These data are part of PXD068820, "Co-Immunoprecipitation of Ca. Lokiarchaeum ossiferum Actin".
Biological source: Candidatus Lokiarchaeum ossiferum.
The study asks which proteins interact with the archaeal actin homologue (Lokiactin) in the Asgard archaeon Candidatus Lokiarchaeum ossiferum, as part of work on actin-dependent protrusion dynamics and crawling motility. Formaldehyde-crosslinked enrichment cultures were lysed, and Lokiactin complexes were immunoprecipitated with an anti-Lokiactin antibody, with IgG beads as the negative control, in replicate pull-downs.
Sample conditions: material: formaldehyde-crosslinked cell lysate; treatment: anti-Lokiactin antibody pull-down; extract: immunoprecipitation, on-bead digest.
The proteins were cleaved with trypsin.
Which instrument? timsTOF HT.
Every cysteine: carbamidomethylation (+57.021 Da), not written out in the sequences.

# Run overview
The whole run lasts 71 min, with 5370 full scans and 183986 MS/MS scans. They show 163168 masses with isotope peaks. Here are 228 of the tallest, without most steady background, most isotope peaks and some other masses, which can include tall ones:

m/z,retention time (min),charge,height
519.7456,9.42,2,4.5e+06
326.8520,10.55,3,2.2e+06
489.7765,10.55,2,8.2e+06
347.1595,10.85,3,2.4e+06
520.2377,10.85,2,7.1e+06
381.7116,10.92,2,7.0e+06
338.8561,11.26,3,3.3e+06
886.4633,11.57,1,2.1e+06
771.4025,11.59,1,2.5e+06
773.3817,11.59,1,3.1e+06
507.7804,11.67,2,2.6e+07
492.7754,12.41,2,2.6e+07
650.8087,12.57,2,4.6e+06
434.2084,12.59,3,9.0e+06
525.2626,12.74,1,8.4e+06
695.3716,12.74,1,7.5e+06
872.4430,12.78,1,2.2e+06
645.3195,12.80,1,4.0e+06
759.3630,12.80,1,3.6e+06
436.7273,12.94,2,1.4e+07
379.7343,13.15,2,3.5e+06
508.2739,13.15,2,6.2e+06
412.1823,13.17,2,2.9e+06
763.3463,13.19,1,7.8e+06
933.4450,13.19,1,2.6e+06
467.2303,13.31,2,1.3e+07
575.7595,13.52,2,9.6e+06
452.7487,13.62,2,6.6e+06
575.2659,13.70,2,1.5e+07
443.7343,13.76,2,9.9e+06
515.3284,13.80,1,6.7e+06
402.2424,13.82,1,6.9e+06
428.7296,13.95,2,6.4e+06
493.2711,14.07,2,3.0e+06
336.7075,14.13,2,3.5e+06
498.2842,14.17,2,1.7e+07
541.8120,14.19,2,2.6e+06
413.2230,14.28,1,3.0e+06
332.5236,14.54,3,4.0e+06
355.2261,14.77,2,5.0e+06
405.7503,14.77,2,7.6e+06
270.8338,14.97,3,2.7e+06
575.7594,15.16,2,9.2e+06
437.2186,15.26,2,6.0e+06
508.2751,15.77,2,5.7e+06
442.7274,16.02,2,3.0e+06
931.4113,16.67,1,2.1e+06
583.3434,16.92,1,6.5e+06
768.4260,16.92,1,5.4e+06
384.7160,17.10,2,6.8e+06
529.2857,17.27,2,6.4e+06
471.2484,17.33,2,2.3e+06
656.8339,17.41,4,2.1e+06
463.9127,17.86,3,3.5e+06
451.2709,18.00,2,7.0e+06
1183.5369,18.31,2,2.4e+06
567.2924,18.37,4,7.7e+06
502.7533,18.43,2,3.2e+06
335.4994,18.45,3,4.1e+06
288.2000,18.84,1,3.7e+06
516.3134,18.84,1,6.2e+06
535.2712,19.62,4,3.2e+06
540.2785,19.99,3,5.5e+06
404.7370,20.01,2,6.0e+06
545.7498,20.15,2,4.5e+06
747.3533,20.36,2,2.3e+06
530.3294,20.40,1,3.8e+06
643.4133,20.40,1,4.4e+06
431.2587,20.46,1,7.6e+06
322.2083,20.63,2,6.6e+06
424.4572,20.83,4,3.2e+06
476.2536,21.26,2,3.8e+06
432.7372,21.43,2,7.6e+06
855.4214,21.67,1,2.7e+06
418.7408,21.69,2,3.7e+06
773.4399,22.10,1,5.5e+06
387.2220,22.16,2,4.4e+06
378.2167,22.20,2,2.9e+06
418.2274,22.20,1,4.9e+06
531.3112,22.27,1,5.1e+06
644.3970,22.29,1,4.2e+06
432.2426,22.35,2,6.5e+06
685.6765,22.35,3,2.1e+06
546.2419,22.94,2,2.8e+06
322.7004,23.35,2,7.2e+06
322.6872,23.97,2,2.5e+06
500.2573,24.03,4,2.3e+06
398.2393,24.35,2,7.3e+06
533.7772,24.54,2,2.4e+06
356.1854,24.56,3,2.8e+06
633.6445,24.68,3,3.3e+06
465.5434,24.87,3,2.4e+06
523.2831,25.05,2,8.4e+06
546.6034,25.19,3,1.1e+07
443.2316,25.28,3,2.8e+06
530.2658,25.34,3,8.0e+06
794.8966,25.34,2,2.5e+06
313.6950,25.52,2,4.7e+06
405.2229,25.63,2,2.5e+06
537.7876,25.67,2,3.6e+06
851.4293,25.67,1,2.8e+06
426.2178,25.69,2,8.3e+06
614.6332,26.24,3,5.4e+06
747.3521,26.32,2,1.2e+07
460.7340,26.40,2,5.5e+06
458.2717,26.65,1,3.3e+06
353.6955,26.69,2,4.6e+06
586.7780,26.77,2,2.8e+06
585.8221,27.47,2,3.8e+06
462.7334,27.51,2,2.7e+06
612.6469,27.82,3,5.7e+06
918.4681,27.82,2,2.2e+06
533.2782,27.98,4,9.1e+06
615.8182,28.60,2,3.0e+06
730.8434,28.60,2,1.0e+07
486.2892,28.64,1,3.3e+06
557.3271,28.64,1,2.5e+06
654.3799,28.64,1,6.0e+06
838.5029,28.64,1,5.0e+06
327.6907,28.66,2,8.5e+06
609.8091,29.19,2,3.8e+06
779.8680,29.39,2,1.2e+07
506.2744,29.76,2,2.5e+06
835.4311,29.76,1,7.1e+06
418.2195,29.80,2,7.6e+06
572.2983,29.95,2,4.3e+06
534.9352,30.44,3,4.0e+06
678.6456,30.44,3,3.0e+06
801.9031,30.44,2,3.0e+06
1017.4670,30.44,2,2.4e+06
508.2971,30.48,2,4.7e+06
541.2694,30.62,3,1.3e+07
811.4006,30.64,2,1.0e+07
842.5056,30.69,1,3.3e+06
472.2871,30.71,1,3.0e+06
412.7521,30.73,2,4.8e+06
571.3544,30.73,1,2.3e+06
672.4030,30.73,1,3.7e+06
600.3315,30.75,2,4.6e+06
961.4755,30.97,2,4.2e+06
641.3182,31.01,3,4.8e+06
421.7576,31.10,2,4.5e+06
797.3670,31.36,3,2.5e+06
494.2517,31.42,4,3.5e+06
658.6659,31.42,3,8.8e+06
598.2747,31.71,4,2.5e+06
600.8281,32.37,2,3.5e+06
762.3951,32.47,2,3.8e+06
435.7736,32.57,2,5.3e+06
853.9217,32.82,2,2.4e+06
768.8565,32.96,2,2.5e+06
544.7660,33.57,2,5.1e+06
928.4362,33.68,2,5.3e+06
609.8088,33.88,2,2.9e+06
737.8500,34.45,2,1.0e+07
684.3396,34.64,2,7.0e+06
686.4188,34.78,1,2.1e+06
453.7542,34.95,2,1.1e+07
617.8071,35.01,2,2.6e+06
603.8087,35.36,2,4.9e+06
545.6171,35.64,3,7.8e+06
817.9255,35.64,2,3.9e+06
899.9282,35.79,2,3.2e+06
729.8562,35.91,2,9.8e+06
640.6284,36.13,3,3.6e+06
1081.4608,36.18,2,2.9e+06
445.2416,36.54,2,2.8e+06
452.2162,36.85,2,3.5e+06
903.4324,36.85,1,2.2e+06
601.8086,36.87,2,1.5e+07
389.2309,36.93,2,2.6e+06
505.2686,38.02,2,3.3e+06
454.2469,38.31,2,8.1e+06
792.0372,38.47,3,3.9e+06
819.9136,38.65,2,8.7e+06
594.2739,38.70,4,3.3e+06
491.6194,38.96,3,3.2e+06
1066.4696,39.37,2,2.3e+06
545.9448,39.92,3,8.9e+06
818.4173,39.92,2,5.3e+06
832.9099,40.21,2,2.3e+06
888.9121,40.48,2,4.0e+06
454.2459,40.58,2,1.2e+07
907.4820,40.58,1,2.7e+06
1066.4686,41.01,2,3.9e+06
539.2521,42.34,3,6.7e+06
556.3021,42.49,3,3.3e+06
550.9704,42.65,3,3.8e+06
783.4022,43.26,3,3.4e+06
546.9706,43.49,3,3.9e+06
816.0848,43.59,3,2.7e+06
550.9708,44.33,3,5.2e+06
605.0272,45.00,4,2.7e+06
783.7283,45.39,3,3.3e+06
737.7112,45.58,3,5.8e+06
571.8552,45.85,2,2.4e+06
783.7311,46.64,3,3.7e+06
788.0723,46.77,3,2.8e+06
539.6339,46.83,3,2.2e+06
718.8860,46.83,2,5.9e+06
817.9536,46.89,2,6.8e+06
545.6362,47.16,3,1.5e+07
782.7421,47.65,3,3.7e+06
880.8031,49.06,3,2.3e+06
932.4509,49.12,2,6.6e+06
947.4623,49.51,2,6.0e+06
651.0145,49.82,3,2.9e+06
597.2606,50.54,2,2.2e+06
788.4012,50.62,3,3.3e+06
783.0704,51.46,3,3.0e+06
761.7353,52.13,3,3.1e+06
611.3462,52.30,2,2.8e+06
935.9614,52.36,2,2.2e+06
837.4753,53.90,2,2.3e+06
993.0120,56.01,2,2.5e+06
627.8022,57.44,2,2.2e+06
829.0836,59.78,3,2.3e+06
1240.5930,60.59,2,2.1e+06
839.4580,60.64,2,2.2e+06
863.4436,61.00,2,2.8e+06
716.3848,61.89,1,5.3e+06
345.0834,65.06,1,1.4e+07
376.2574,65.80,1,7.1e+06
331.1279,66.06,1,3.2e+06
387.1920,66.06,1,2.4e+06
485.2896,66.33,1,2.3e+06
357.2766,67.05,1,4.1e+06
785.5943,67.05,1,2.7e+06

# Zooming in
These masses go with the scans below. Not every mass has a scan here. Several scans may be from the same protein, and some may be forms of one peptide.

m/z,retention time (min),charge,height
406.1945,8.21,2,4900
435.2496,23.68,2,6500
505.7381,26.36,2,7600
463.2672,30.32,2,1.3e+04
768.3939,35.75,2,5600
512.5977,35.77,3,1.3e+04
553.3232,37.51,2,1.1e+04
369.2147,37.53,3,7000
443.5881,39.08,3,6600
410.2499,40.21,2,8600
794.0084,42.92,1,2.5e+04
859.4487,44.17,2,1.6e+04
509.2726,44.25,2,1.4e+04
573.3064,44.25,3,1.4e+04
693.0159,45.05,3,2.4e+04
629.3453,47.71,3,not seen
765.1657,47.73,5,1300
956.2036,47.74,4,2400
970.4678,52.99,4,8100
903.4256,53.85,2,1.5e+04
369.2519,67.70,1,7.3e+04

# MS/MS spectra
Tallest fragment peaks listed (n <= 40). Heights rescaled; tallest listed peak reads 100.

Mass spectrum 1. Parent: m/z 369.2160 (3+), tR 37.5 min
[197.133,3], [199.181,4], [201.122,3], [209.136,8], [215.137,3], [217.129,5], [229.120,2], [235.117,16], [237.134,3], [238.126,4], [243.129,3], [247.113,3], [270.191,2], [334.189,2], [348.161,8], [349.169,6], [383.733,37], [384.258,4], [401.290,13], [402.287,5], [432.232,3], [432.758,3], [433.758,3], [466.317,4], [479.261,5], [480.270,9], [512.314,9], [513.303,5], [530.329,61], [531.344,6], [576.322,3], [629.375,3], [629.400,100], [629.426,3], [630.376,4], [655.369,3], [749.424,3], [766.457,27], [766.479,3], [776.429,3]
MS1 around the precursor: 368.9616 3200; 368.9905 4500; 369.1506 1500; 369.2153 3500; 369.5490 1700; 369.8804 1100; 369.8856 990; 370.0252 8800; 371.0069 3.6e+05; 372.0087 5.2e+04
Annotation: 629.400 is y5, 530.329 is y4, 383.733 is y6(2+), 766.457 is y6, 401.290 is y3, 512.314 is y4-18, 479.261 is int(HVEI), 513.303 is y4-17, 384.258 is y3-17, 201.122 is int(VE-28), 749.424 is y6-17, 576.322 is b5, 237.134 is int(HV), 215.137 is a2, 270.191 is y2-18, 229.120 is int(VE), 334.189 is int(PHV)
Putative IDs:
1. EIPHVEIIR - strong
Protein: L-lysine 2,3-aminomutase (NEF87_002590, A0ABY6HS13)

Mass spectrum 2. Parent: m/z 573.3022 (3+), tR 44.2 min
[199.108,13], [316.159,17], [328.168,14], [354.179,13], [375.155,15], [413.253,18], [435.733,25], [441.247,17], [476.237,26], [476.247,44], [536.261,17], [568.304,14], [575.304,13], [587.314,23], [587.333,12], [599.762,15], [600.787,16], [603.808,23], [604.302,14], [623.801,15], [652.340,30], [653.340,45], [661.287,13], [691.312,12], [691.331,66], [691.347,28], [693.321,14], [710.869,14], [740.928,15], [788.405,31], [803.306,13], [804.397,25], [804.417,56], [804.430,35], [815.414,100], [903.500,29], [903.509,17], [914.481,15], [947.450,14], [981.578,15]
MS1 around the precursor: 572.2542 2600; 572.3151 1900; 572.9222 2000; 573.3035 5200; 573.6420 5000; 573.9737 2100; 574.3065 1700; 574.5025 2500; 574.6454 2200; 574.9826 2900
Annotation: 815.414 is b7, 691.331 is y6, 804.417 is y7, 476.247 is y4, 652.340 is b6, 903.500 is y8, 587.314 is int(PNYVI), 413.253 is a4, 441.247 is b4, 914.481 is b8, 328.168 is int(PVM), 604.302 is y5
Putative IDs:
1. IPVMPNYVISQSNQK - very strong
Protein: L-lysine 2,3-aminomutase (NEF87_002590, A0ABY6HS13)

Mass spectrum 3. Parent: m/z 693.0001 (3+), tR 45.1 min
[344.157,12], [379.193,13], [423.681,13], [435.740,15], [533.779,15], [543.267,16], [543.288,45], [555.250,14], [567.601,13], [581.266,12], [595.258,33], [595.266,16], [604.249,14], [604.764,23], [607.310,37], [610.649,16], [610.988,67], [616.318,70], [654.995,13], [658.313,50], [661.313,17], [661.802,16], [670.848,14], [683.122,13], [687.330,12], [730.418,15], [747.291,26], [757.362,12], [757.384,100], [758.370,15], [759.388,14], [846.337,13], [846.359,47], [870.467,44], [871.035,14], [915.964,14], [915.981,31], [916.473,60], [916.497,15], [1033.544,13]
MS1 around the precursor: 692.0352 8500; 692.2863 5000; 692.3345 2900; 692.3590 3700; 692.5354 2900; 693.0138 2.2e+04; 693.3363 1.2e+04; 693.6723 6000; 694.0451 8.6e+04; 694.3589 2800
Annotation: 757.384 is y9, 616.318 is y13(2+), 658.313 is y8, 846.359 is b8, 543.288 is y7, 870.467 is y10, 607.310 is y13-18(2+), 595.258 is b11-18(2+), 747.291 is b7, 435.740 is y10(2+), 379.193 is y9(2+), 1033.544 is y11, 423.681 is b8(2+), 687.330 is precursor-17(3+)
Putative IDs:
1. GHTSGFCVPTYIVDAPGGGGK - strong
Protein: L-lysine 2,3-aminomutase (NEF87_002590, A0ABY6HS13)

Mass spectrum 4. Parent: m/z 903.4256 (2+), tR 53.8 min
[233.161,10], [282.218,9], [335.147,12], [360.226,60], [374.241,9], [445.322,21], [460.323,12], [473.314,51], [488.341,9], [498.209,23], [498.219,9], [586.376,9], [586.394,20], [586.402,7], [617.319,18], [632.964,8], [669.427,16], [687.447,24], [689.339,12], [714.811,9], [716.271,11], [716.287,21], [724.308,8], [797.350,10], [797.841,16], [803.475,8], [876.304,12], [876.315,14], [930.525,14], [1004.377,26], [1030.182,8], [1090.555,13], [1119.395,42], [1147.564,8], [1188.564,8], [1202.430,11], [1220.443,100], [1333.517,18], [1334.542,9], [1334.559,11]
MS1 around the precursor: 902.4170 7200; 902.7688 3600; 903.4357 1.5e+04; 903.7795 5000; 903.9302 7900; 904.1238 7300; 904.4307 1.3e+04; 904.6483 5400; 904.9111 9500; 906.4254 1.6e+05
Annotation: 1220.443 is y9, 360.226 is b3, 473.314 is b4, 1119.395 is y8, 1004.377 is y7, 687.447 is b6, 498.209 is y3, 716.287 is y5, 586.394 is b5, 1333.517 is y10, 669.427 is b6-18, 876.315 is y6, 930.525 is b8, 1090.555 is b9, 335.147 is y2, 1202.430 is y9-18, 797.350 is y12(2+), 374.241 is int(LFL), 714.811 is y11-18(2+)
Putative IDs:
1. VLFLITDQCSMYCR - very strong
Protein: L-lysine 2,3-aminomutase (NEF87_002590, A0ABY6HS13)

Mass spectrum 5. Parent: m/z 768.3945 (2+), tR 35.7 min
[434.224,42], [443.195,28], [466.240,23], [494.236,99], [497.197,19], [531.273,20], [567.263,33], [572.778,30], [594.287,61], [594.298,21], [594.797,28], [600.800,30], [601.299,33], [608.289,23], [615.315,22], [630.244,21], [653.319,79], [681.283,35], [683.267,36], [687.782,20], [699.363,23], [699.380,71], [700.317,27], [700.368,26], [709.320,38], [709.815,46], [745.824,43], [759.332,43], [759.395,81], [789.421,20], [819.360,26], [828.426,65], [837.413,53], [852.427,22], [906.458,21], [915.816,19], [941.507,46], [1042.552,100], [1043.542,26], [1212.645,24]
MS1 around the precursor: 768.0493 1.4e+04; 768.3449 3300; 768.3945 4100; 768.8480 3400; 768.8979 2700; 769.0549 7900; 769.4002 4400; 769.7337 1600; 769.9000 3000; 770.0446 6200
Annotation: 1042.552 is y9, 494.236 is b5, 759.395 is precursor-18(2+), 699.380 is y6, 828.426 is y7, 837.413 is b8, 941.507 is y8, 466.240 is a5
Putative IDs:
1. HGEGITIEPANLER - strong
Protein: L-lysine 2,3-aminomutase (NEF87_002590, A0ABY6HS13)

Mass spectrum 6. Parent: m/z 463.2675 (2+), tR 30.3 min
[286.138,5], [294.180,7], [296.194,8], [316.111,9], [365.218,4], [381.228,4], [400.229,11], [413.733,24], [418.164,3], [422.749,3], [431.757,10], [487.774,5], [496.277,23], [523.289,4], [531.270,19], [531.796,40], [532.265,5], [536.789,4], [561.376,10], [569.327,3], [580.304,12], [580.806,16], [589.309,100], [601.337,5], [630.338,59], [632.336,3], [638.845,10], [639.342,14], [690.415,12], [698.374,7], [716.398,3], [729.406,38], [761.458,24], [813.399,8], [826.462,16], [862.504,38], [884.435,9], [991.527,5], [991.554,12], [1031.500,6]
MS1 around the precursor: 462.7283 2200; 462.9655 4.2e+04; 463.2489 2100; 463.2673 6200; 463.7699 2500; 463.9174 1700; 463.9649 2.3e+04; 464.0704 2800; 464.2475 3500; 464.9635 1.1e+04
Annotation: 630.338 is y5, 729.406 is y6, 413.733 is y7(2+), 531.270 is y4, 826.462 is y7, 400.229 is y3, 296.194 is b3
Putative IDs:
1. VPVVMPQR - very strong
Protein: L-lysine 2,3-aminomutase (NEF87_002590, A0ABY6HS13)

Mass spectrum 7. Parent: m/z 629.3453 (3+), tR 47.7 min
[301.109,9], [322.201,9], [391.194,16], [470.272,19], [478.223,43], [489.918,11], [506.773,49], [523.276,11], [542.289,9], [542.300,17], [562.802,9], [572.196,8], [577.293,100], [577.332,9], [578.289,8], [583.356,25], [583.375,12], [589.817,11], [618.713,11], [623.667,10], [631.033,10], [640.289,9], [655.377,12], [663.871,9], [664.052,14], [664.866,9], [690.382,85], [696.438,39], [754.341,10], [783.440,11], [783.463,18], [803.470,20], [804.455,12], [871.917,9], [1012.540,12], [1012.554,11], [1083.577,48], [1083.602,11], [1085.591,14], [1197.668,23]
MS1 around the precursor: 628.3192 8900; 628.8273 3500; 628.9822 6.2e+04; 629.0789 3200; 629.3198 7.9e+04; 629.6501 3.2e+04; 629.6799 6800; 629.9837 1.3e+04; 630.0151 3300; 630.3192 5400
Annotation: 577.293 is y5, 690.382 is y6, 506.773 is b10(2+), 1083.577 is b11, 478.223 is y4, 696.438 is b6, 583.356 is b5, 470.272 is b4, 783.463 is b7, 391.194 is y3, 1012.540 is b10, 655.377 is b13(2+), 623.667 is precursor-17(3+), 542.289 is b11(2+)
Putative IDs:
1. VRDVLLSGGDALLVSDTR - very strong
Protein: L-lysine 2,3-aminomutase (NEF87_002590, A0ABY6HS13)

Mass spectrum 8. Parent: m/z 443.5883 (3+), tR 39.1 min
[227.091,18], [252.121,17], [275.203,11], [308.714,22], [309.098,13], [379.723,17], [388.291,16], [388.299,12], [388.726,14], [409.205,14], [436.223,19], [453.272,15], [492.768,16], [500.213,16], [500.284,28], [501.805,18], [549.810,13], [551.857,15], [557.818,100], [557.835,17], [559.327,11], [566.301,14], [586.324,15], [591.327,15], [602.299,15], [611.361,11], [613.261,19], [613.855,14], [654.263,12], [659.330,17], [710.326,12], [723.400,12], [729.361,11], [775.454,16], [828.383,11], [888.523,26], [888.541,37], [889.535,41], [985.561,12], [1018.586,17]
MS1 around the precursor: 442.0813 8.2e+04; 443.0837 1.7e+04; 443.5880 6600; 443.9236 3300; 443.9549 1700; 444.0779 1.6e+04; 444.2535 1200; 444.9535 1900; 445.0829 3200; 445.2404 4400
Annotation: 557.818 is y9(2+), 888.541 is y7, 500.284 is y8-18(2+), 379.723 is y6-17(2+), 775.454 is y6, 388.291 is y3, 275.203 is y2, 828.383 is b7
Putative IDs:
1. ITPELCNIIKK - very strong
Protein: L-lysine 2,3-aminomutase (NEF87_002590, A0ABY6HS13)

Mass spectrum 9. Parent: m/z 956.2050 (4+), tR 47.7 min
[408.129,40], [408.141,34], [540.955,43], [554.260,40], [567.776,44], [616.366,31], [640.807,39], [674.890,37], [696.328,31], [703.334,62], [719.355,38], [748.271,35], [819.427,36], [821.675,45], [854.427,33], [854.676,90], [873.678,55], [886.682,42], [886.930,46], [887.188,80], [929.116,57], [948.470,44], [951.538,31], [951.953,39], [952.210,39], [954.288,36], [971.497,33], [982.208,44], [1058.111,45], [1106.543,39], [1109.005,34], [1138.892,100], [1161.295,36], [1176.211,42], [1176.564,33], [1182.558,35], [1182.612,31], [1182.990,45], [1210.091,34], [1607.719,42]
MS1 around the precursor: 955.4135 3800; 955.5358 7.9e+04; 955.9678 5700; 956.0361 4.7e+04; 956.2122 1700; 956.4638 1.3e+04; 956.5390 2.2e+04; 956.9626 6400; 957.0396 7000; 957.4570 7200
Annotation: 1138.892 is y30(3+), 887.188 is y31(4+)+2i, 703.334 is b12(2+), 886.930 is y31(4+)+i, 948.470 is y17(2+), 886.682 is y31(4+), 1106.543 is y29(3+), 952.210 is precursor-17(4+)+i, 951.953 is precursor-17(4+), 819.427 is y15(2+), 748.271 is b6, 408.141 is b3
Putative IDs:
1. YDEPENYKPGIVNDEYEEEYN(+0.98)HLVGVAGLIHSK - very weak
2. YDEPENYKPGIVNDEYEEEYNHLVGVAGLIHSK picked at isotope +1 - very weak
The 1 Da shift has two readings: isotope or deamidation.
Protein: L-lysine 2,3-aminomutase (NEF87_002590, A0ABY6HS13), if the peptide is right

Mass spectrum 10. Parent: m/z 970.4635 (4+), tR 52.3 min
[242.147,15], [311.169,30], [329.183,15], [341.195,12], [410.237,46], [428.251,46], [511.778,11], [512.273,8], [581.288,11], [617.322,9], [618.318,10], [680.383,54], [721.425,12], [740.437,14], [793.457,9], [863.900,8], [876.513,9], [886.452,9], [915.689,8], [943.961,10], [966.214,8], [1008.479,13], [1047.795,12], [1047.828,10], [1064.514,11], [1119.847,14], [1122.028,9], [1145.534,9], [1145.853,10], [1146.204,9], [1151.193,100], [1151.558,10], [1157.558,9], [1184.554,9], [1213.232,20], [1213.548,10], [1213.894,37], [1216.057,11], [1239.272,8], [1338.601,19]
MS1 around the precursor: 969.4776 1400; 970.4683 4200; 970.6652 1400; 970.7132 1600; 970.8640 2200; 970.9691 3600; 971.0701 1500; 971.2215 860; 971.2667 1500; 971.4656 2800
Annotation: 1151.193 is y31(3+), 680.383 is y6, 428.251 is b4, 410.237 is b4-18, 311.169 is b3-18, 1213.232 is y33(3+), 1338.601 is y24(2+), 329.183 is b3, 242.147 is b2, 721.425 is b7-18, 1064.514 is y19(2+), 1157.558 is y21(2+), 793.457 is b8-17, 1122.028 is y20(2+), 876.513 is y8, 966.214 is precursor-17(4+), 512.273 is int(PTIAE)
Putative IDs:
1. LQSVPTIAETYSCDADIEDPLHEDTDSPVPGLTHR - strong
Protein: L-lysine 2,3-aminomutase (NEF87_002590, A0ABY6HS13)

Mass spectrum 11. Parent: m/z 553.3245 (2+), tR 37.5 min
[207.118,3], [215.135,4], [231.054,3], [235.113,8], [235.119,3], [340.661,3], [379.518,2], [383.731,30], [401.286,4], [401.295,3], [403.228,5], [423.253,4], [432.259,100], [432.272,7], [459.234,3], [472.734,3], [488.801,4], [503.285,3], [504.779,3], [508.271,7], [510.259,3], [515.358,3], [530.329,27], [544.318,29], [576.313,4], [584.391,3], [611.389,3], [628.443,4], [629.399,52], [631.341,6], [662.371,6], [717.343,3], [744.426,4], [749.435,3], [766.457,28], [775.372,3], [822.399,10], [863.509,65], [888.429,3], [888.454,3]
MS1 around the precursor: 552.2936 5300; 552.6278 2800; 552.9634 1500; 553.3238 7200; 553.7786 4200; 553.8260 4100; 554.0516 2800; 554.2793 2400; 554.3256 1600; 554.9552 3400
Same neutral mass as scan 1, in a different charge state and at about the same time. Recurring here: scan 1's b5, y3, y4, y5, y6 and y6(2+).
Annotation: 432.259 is y7(2+), 863.509 is y7, 629.399 is y5, 383.731 is y6(2+), 544.318 is precursor-18(2+), 766.457 is y6, 530.329 is y4, 401.286 is y3, 576.313 is b5, 423.253 is y7-18(2+), 488.801 is y8(2+), 611.389 is y5-18, 235.119 is int(PH), 749.435 is y6-17, 459.234 is b4-18
Putative IDs:
1. EIPHVEIIR - very strong
Protein: L-lysine 2,3-aminomutase (NEF87_002590, A0ABY6HS13)

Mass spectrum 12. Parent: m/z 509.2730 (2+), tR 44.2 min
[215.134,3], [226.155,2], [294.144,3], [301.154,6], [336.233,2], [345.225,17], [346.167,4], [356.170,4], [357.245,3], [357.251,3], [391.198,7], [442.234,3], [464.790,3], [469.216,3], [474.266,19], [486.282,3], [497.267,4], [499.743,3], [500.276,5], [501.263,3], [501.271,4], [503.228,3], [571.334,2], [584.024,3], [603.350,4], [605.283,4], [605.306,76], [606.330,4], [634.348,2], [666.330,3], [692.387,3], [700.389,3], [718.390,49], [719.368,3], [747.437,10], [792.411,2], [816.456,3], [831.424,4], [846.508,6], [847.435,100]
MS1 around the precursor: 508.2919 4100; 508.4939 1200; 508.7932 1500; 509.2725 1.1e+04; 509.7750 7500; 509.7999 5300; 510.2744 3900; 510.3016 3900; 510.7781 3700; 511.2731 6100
Annotation: 847.435 is y7, 605.306 is y5, 718.390 is y6, 474.266 is y4, 345.225 is y3
Putative IDs:
1. GIEIMEGLR - very strong
Protein: L-lysine 2,3-aminomutase (NEF87_002590, A0ABY6HS13)

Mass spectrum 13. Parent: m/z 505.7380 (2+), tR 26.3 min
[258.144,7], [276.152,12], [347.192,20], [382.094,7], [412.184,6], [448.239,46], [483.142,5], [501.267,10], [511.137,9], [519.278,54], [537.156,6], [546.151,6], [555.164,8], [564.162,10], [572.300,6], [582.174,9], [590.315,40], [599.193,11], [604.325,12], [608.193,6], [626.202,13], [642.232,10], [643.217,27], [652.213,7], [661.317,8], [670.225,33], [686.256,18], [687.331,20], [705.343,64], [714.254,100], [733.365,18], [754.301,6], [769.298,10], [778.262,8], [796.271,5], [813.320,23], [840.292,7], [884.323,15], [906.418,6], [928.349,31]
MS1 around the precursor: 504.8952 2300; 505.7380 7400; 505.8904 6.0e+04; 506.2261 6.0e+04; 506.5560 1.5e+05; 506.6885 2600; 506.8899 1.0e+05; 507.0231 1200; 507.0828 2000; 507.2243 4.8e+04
Annotation: 448.239 is y3, 733.365 is y6, 604.325 is y5
Putative IDs:
1. NYEGVICR - strong
Protein: L-lysine 2,3-aminomutase (NEF87_002590, A0ABY6HS13)

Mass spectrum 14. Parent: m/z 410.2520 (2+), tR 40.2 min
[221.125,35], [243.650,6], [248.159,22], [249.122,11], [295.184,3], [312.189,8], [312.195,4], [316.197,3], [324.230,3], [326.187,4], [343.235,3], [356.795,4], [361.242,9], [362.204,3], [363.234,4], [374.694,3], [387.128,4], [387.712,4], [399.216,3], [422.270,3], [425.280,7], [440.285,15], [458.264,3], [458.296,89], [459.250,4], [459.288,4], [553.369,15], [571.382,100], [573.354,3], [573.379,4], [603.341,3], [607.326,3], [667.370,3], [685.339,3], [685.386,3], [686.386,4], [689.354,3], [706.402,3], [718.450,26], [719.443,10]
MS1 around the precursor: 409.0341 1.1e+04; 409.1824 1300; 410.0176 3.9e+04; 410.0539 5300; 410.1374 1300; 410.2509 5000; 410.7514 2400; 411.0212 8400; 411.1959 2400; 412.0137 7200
Annotation: 571.382 is y5, 458.296 is y4, 221.125 is a2, 718.450 is y6, 248.159 is y2, 553.369 is y5-18, 440.285 is y4-18, 249.122 is b2, 361.242 is y3, 312.189 is int(PLT), 459.250 is b4, 343.235 is y3-18, 362.204 is b3
Putative IDs:
1. TFLPLTK - very strong
Protein: L-lysine 2,3-aminomutase (NEF87_002590, A0ABY6HS13)

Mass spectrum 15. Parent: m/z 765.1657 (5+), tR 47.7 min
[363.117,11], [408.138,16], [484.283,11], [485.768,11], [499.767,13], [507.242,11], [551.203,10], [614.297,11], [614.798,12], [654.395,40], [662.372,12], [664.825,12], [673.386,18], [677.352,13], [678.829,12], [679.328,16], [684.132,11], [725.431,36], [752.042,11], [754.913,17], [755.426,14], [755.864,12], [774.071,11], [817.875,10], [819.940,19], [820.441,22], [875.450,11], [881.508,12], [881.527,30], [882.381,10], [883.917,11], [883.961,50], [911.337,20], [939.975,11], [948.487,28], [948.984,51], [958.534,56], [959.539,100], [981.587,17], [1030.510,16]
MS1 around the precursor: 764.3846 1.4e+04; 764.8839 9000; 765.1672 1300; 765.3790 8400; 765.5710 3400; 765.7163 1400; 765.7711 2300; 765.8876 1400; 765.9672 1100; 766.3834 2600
Annotation: 948.984 is y17(2+)+i, 883.961 is y16(2+), 654.395 is y6, 725.431 is y7, 881.527 is y9, 948.487 is y17(2+), 911.337 is b7, 673.386 is y13(2+), 754.913 is y14(2+), 408.138 is b3, 939.975 is y17-17(2+), 484.283 is y4, 875.450 is y16-17(2+), 817.875 is b14(2+), 551.203 is int(EYEE), 882.381 is b15(2+)
Putative IDs:
1. YDEPENYKPGIVNDEYEEEYN(+0.98)HLVGVAGLIHSK - moderate
Protein: L-lysine 2,3-aminomutase (NEF87_002590, A0ABY6HS13), if the peptide is right

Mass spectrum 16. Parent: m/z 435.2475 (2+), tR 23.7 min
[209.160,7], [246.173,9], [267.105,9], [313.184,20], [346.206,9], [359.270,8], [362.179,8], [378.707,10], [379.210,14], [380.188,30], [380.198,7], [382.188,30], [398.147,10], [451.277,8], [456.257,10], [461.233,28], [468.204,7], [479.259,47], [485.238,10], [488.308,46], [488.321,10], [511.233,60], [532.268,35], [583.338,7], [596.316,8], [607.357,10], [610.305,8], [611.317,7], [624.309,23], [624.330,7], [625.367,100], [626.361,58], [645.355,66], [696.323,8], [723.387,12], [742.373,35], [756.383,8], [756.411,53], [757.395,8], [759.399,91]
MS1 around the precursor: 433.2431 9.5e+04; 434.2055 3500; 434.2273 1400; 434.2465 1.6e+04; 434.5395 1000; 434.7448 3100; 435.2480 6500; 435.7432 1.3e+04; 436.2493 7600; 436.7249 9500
Annotation: 625.367 is y5, 511.233 is b4, 756.411 is y6, 479.259 is int(HELV), 488.308 is y4, 382.188 is b3, 624.309 is b5, 313.184 is y5(2+), 723.387 is b6, 378.707 is y6(2+), 607.357 is y5-18, 398.147 is int(MHE), 359.270 is y3
Putative IDs:
1. LMHELVK - very strong
Protein: L-lysine 2,3-aminomutase (NEF87_002590, A0ABY6HS13)

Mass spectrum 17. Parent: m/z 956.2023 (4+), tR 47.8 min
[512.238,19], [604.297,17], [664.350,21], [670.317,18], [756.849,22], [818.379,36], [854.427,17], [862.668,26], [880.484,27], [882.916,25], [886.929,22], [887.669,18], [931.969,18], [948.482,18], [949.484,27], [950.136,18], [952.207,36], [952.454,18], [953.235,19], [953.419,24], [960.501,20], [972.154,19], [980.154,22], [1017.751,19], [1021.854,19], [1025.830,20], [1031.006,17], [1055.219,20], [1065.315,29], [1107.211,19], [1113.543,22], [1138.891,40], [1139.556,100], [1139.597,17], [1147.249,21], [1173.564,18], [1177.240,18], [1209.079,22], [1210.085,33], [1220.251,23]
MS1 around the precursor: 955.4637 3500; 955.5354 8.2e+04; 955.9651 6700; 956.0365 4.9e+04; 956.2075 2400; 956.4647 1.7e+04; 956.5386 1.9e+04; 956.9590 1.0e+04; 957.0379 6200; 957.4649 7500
Annotation: -
Putative IDs: unknown

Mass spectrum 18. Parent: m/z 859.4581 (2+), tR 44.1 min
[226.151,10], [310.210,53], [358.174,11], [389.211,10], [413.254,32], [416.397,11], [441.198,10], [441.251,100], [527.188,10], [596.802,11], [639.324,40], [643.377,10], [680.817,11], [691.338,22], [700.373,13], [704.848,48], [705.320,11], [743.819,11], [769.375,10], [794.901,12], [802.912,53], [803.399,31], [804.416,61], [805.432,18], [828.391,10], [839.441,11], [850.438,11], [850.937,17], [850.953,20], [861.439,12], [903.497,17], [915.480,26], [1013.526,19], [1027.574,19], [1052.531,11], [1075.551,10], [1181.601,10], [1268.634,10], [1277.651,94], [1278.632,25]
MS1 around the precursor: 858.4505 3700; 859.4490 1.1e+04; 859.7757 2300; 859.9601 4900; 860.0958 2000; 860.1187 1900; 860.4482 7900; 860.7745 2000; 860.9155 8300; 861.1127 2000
The same neutral mass as scan 2, in a different charge state and at about the same time. Shared peaks include scan 2's b4, y6, y7 and y8.
Annotation: 441.251 is b4, 1277.651 is y11, 804.416 is y7, 310.210 is b3, 802.912 is y14(2+), 704.848 is y12(2+), 639.324 is y11(2+), 691.338 is y6, 1027.574 is b9, 850.937 is precursor-17(2+), 903.497 is y8, 850.438 is precursor-18(2+), 389.211 is y3
Putative IDs:
1. IPVMPNYVISQSNQK - very strong
Protein: L-lysine 2,3-aminomutase (NEF87_002590, A0ABY6HS13)

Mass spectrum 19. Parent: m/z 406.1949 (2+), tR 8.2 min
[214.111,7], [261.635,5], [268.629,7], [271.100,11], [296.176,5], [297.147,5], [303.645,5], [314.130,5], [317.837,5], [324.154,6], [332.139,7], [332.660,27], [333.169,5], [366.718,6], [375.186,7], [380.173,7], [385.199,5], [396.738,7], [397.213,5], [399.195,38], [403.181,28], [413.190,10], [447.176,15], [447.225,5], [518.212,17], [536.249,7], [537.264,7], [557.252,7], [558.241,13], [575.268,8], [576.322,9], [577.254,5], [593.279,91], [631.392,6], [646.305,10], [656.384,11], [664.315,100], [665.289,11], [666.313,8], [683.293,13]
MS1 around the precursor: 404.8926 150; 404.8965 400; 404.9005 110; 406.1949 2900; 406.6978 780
Annotation: 664.315 is y6, 593.279 is y5, 399.195 is y3, 403.181 is int(AGHH), 332.660 is y6(2+), 665.289 is b6, 646.305 is y6-18, 413.190 is b4, 575.268 is y5-18, 268.629 is y4(2+), 536.249 is y4, 324.154 is y6-17(2+), 385.199 is a4, 297.147 is y5(2+)
Putative IDs:
1. FAGHHDK - very strong
Protein: L-lysine 2,3-aminomutase (NEF87_002590, A0ABY6HS13)

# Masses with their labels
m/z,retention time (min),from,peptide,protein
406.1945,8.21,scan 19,FAGHHDK,"L-lysine 2,3-aminomutase (A0ABY6HS13)"
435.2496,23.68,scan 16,LMHELVK,"L-lysine 2,3-aminomutase (A0ABY6HS13)"
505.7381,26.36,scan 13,NYEGVICR,"L-lysine 2,3-aminomutase (A0ABY6HS13)"
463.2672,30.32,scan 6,VPVVMPQR,"L-lysine 2,3-aminomutase (A0ABY6HS13)"
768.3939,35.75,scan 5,HGEGITIEPANLER,"L-lysine 2,3-aminomutase (A0ABY6HS13)"
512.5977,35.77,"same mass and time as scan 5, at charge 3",HGEGITIEPANLER,"L-lysine 2,3-aminomutase (A0ABY6HS13)"
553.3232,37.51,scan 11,EIPHVEIIR,"L-lysine 2,3-aminomutase (A0ABY6HS13)"
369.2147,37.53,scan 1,EIPHVEIIR,"L-lysine 2,3-aminomutase (A0ABY6HS13)"
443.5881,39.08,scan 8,ITPELCNIIKK,"L-lysine 2,3-aminomutase (A0ABY6HS13)"
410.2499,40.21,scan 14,TFLPLTK,"L-lysine 2,3-aminomutase (A0ABY6HS13)"
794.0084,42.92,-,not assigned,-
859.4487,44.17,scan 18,IPVMPNYVISQSNQK,"L-lysine 2,3-aminomutase (A0ABY6HS13)"
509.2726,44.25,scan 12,GIEIMEGLR,"L-lysine 2,3-aminomutase (A0ABY6HS13)"
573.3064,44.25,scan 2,IPVMPNYVISQSNQK,"L-lysine 2,3-aminomutase (A0ABY6HS13)"
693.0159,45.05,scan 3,GHTSGFCVPTYIVDAPGGGGK,"L-lysine 2,3-aminomutase (A0ABY6HS13)"
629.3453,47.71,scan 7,VRDVLLSGGDALLVSDTR,"L-lysine 2,3-aminomutase (A0ABY6HS13)"
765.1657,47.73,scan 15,YDEPENYKPGIVNDEYEEEYN(+0.98)HLVGVAGLIHSK (uncertain),"L-lysine 2,3-aminomutase (A0ABY6HS13), if the peptide is right"
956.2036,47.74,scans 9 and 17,YDEPENYKPGIVNDEYEEEYN(+0.98)HLVGVAGLIHSK (only a guess),"L-lysine 2,3-aminomutase (A0ABY6HS13), if the peptide is right"
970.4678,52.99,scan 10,LQSVPTIAETYSCDADIEDPLHEDTDSPVPGLTHR,"L-lysine 2,3-aminomutase (A0ABY6HS13)"
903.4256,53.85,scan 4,VLFLITDQCSMYCR,"L-lysine 2,3-aminomutase (A0ABY6HS13)"
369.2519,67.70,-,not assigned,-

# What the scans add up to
- Scans 1, 2, 3, 4, 5, 6, 7, 8, 10, 11, 12, 13, 14, 16, 18 and 19: 14 peptides of L-lysine 2,3-aminomutase (NEF87_002590, A0ABY6HS13). These scans cover residues 37-43, 79-113, 118-131, 138-144, 164-181, 191-199, 204-222, 276-282, 309-353, 358-365 and 401-414 of its 422 residues. Scans 9 and 15 may belong here too.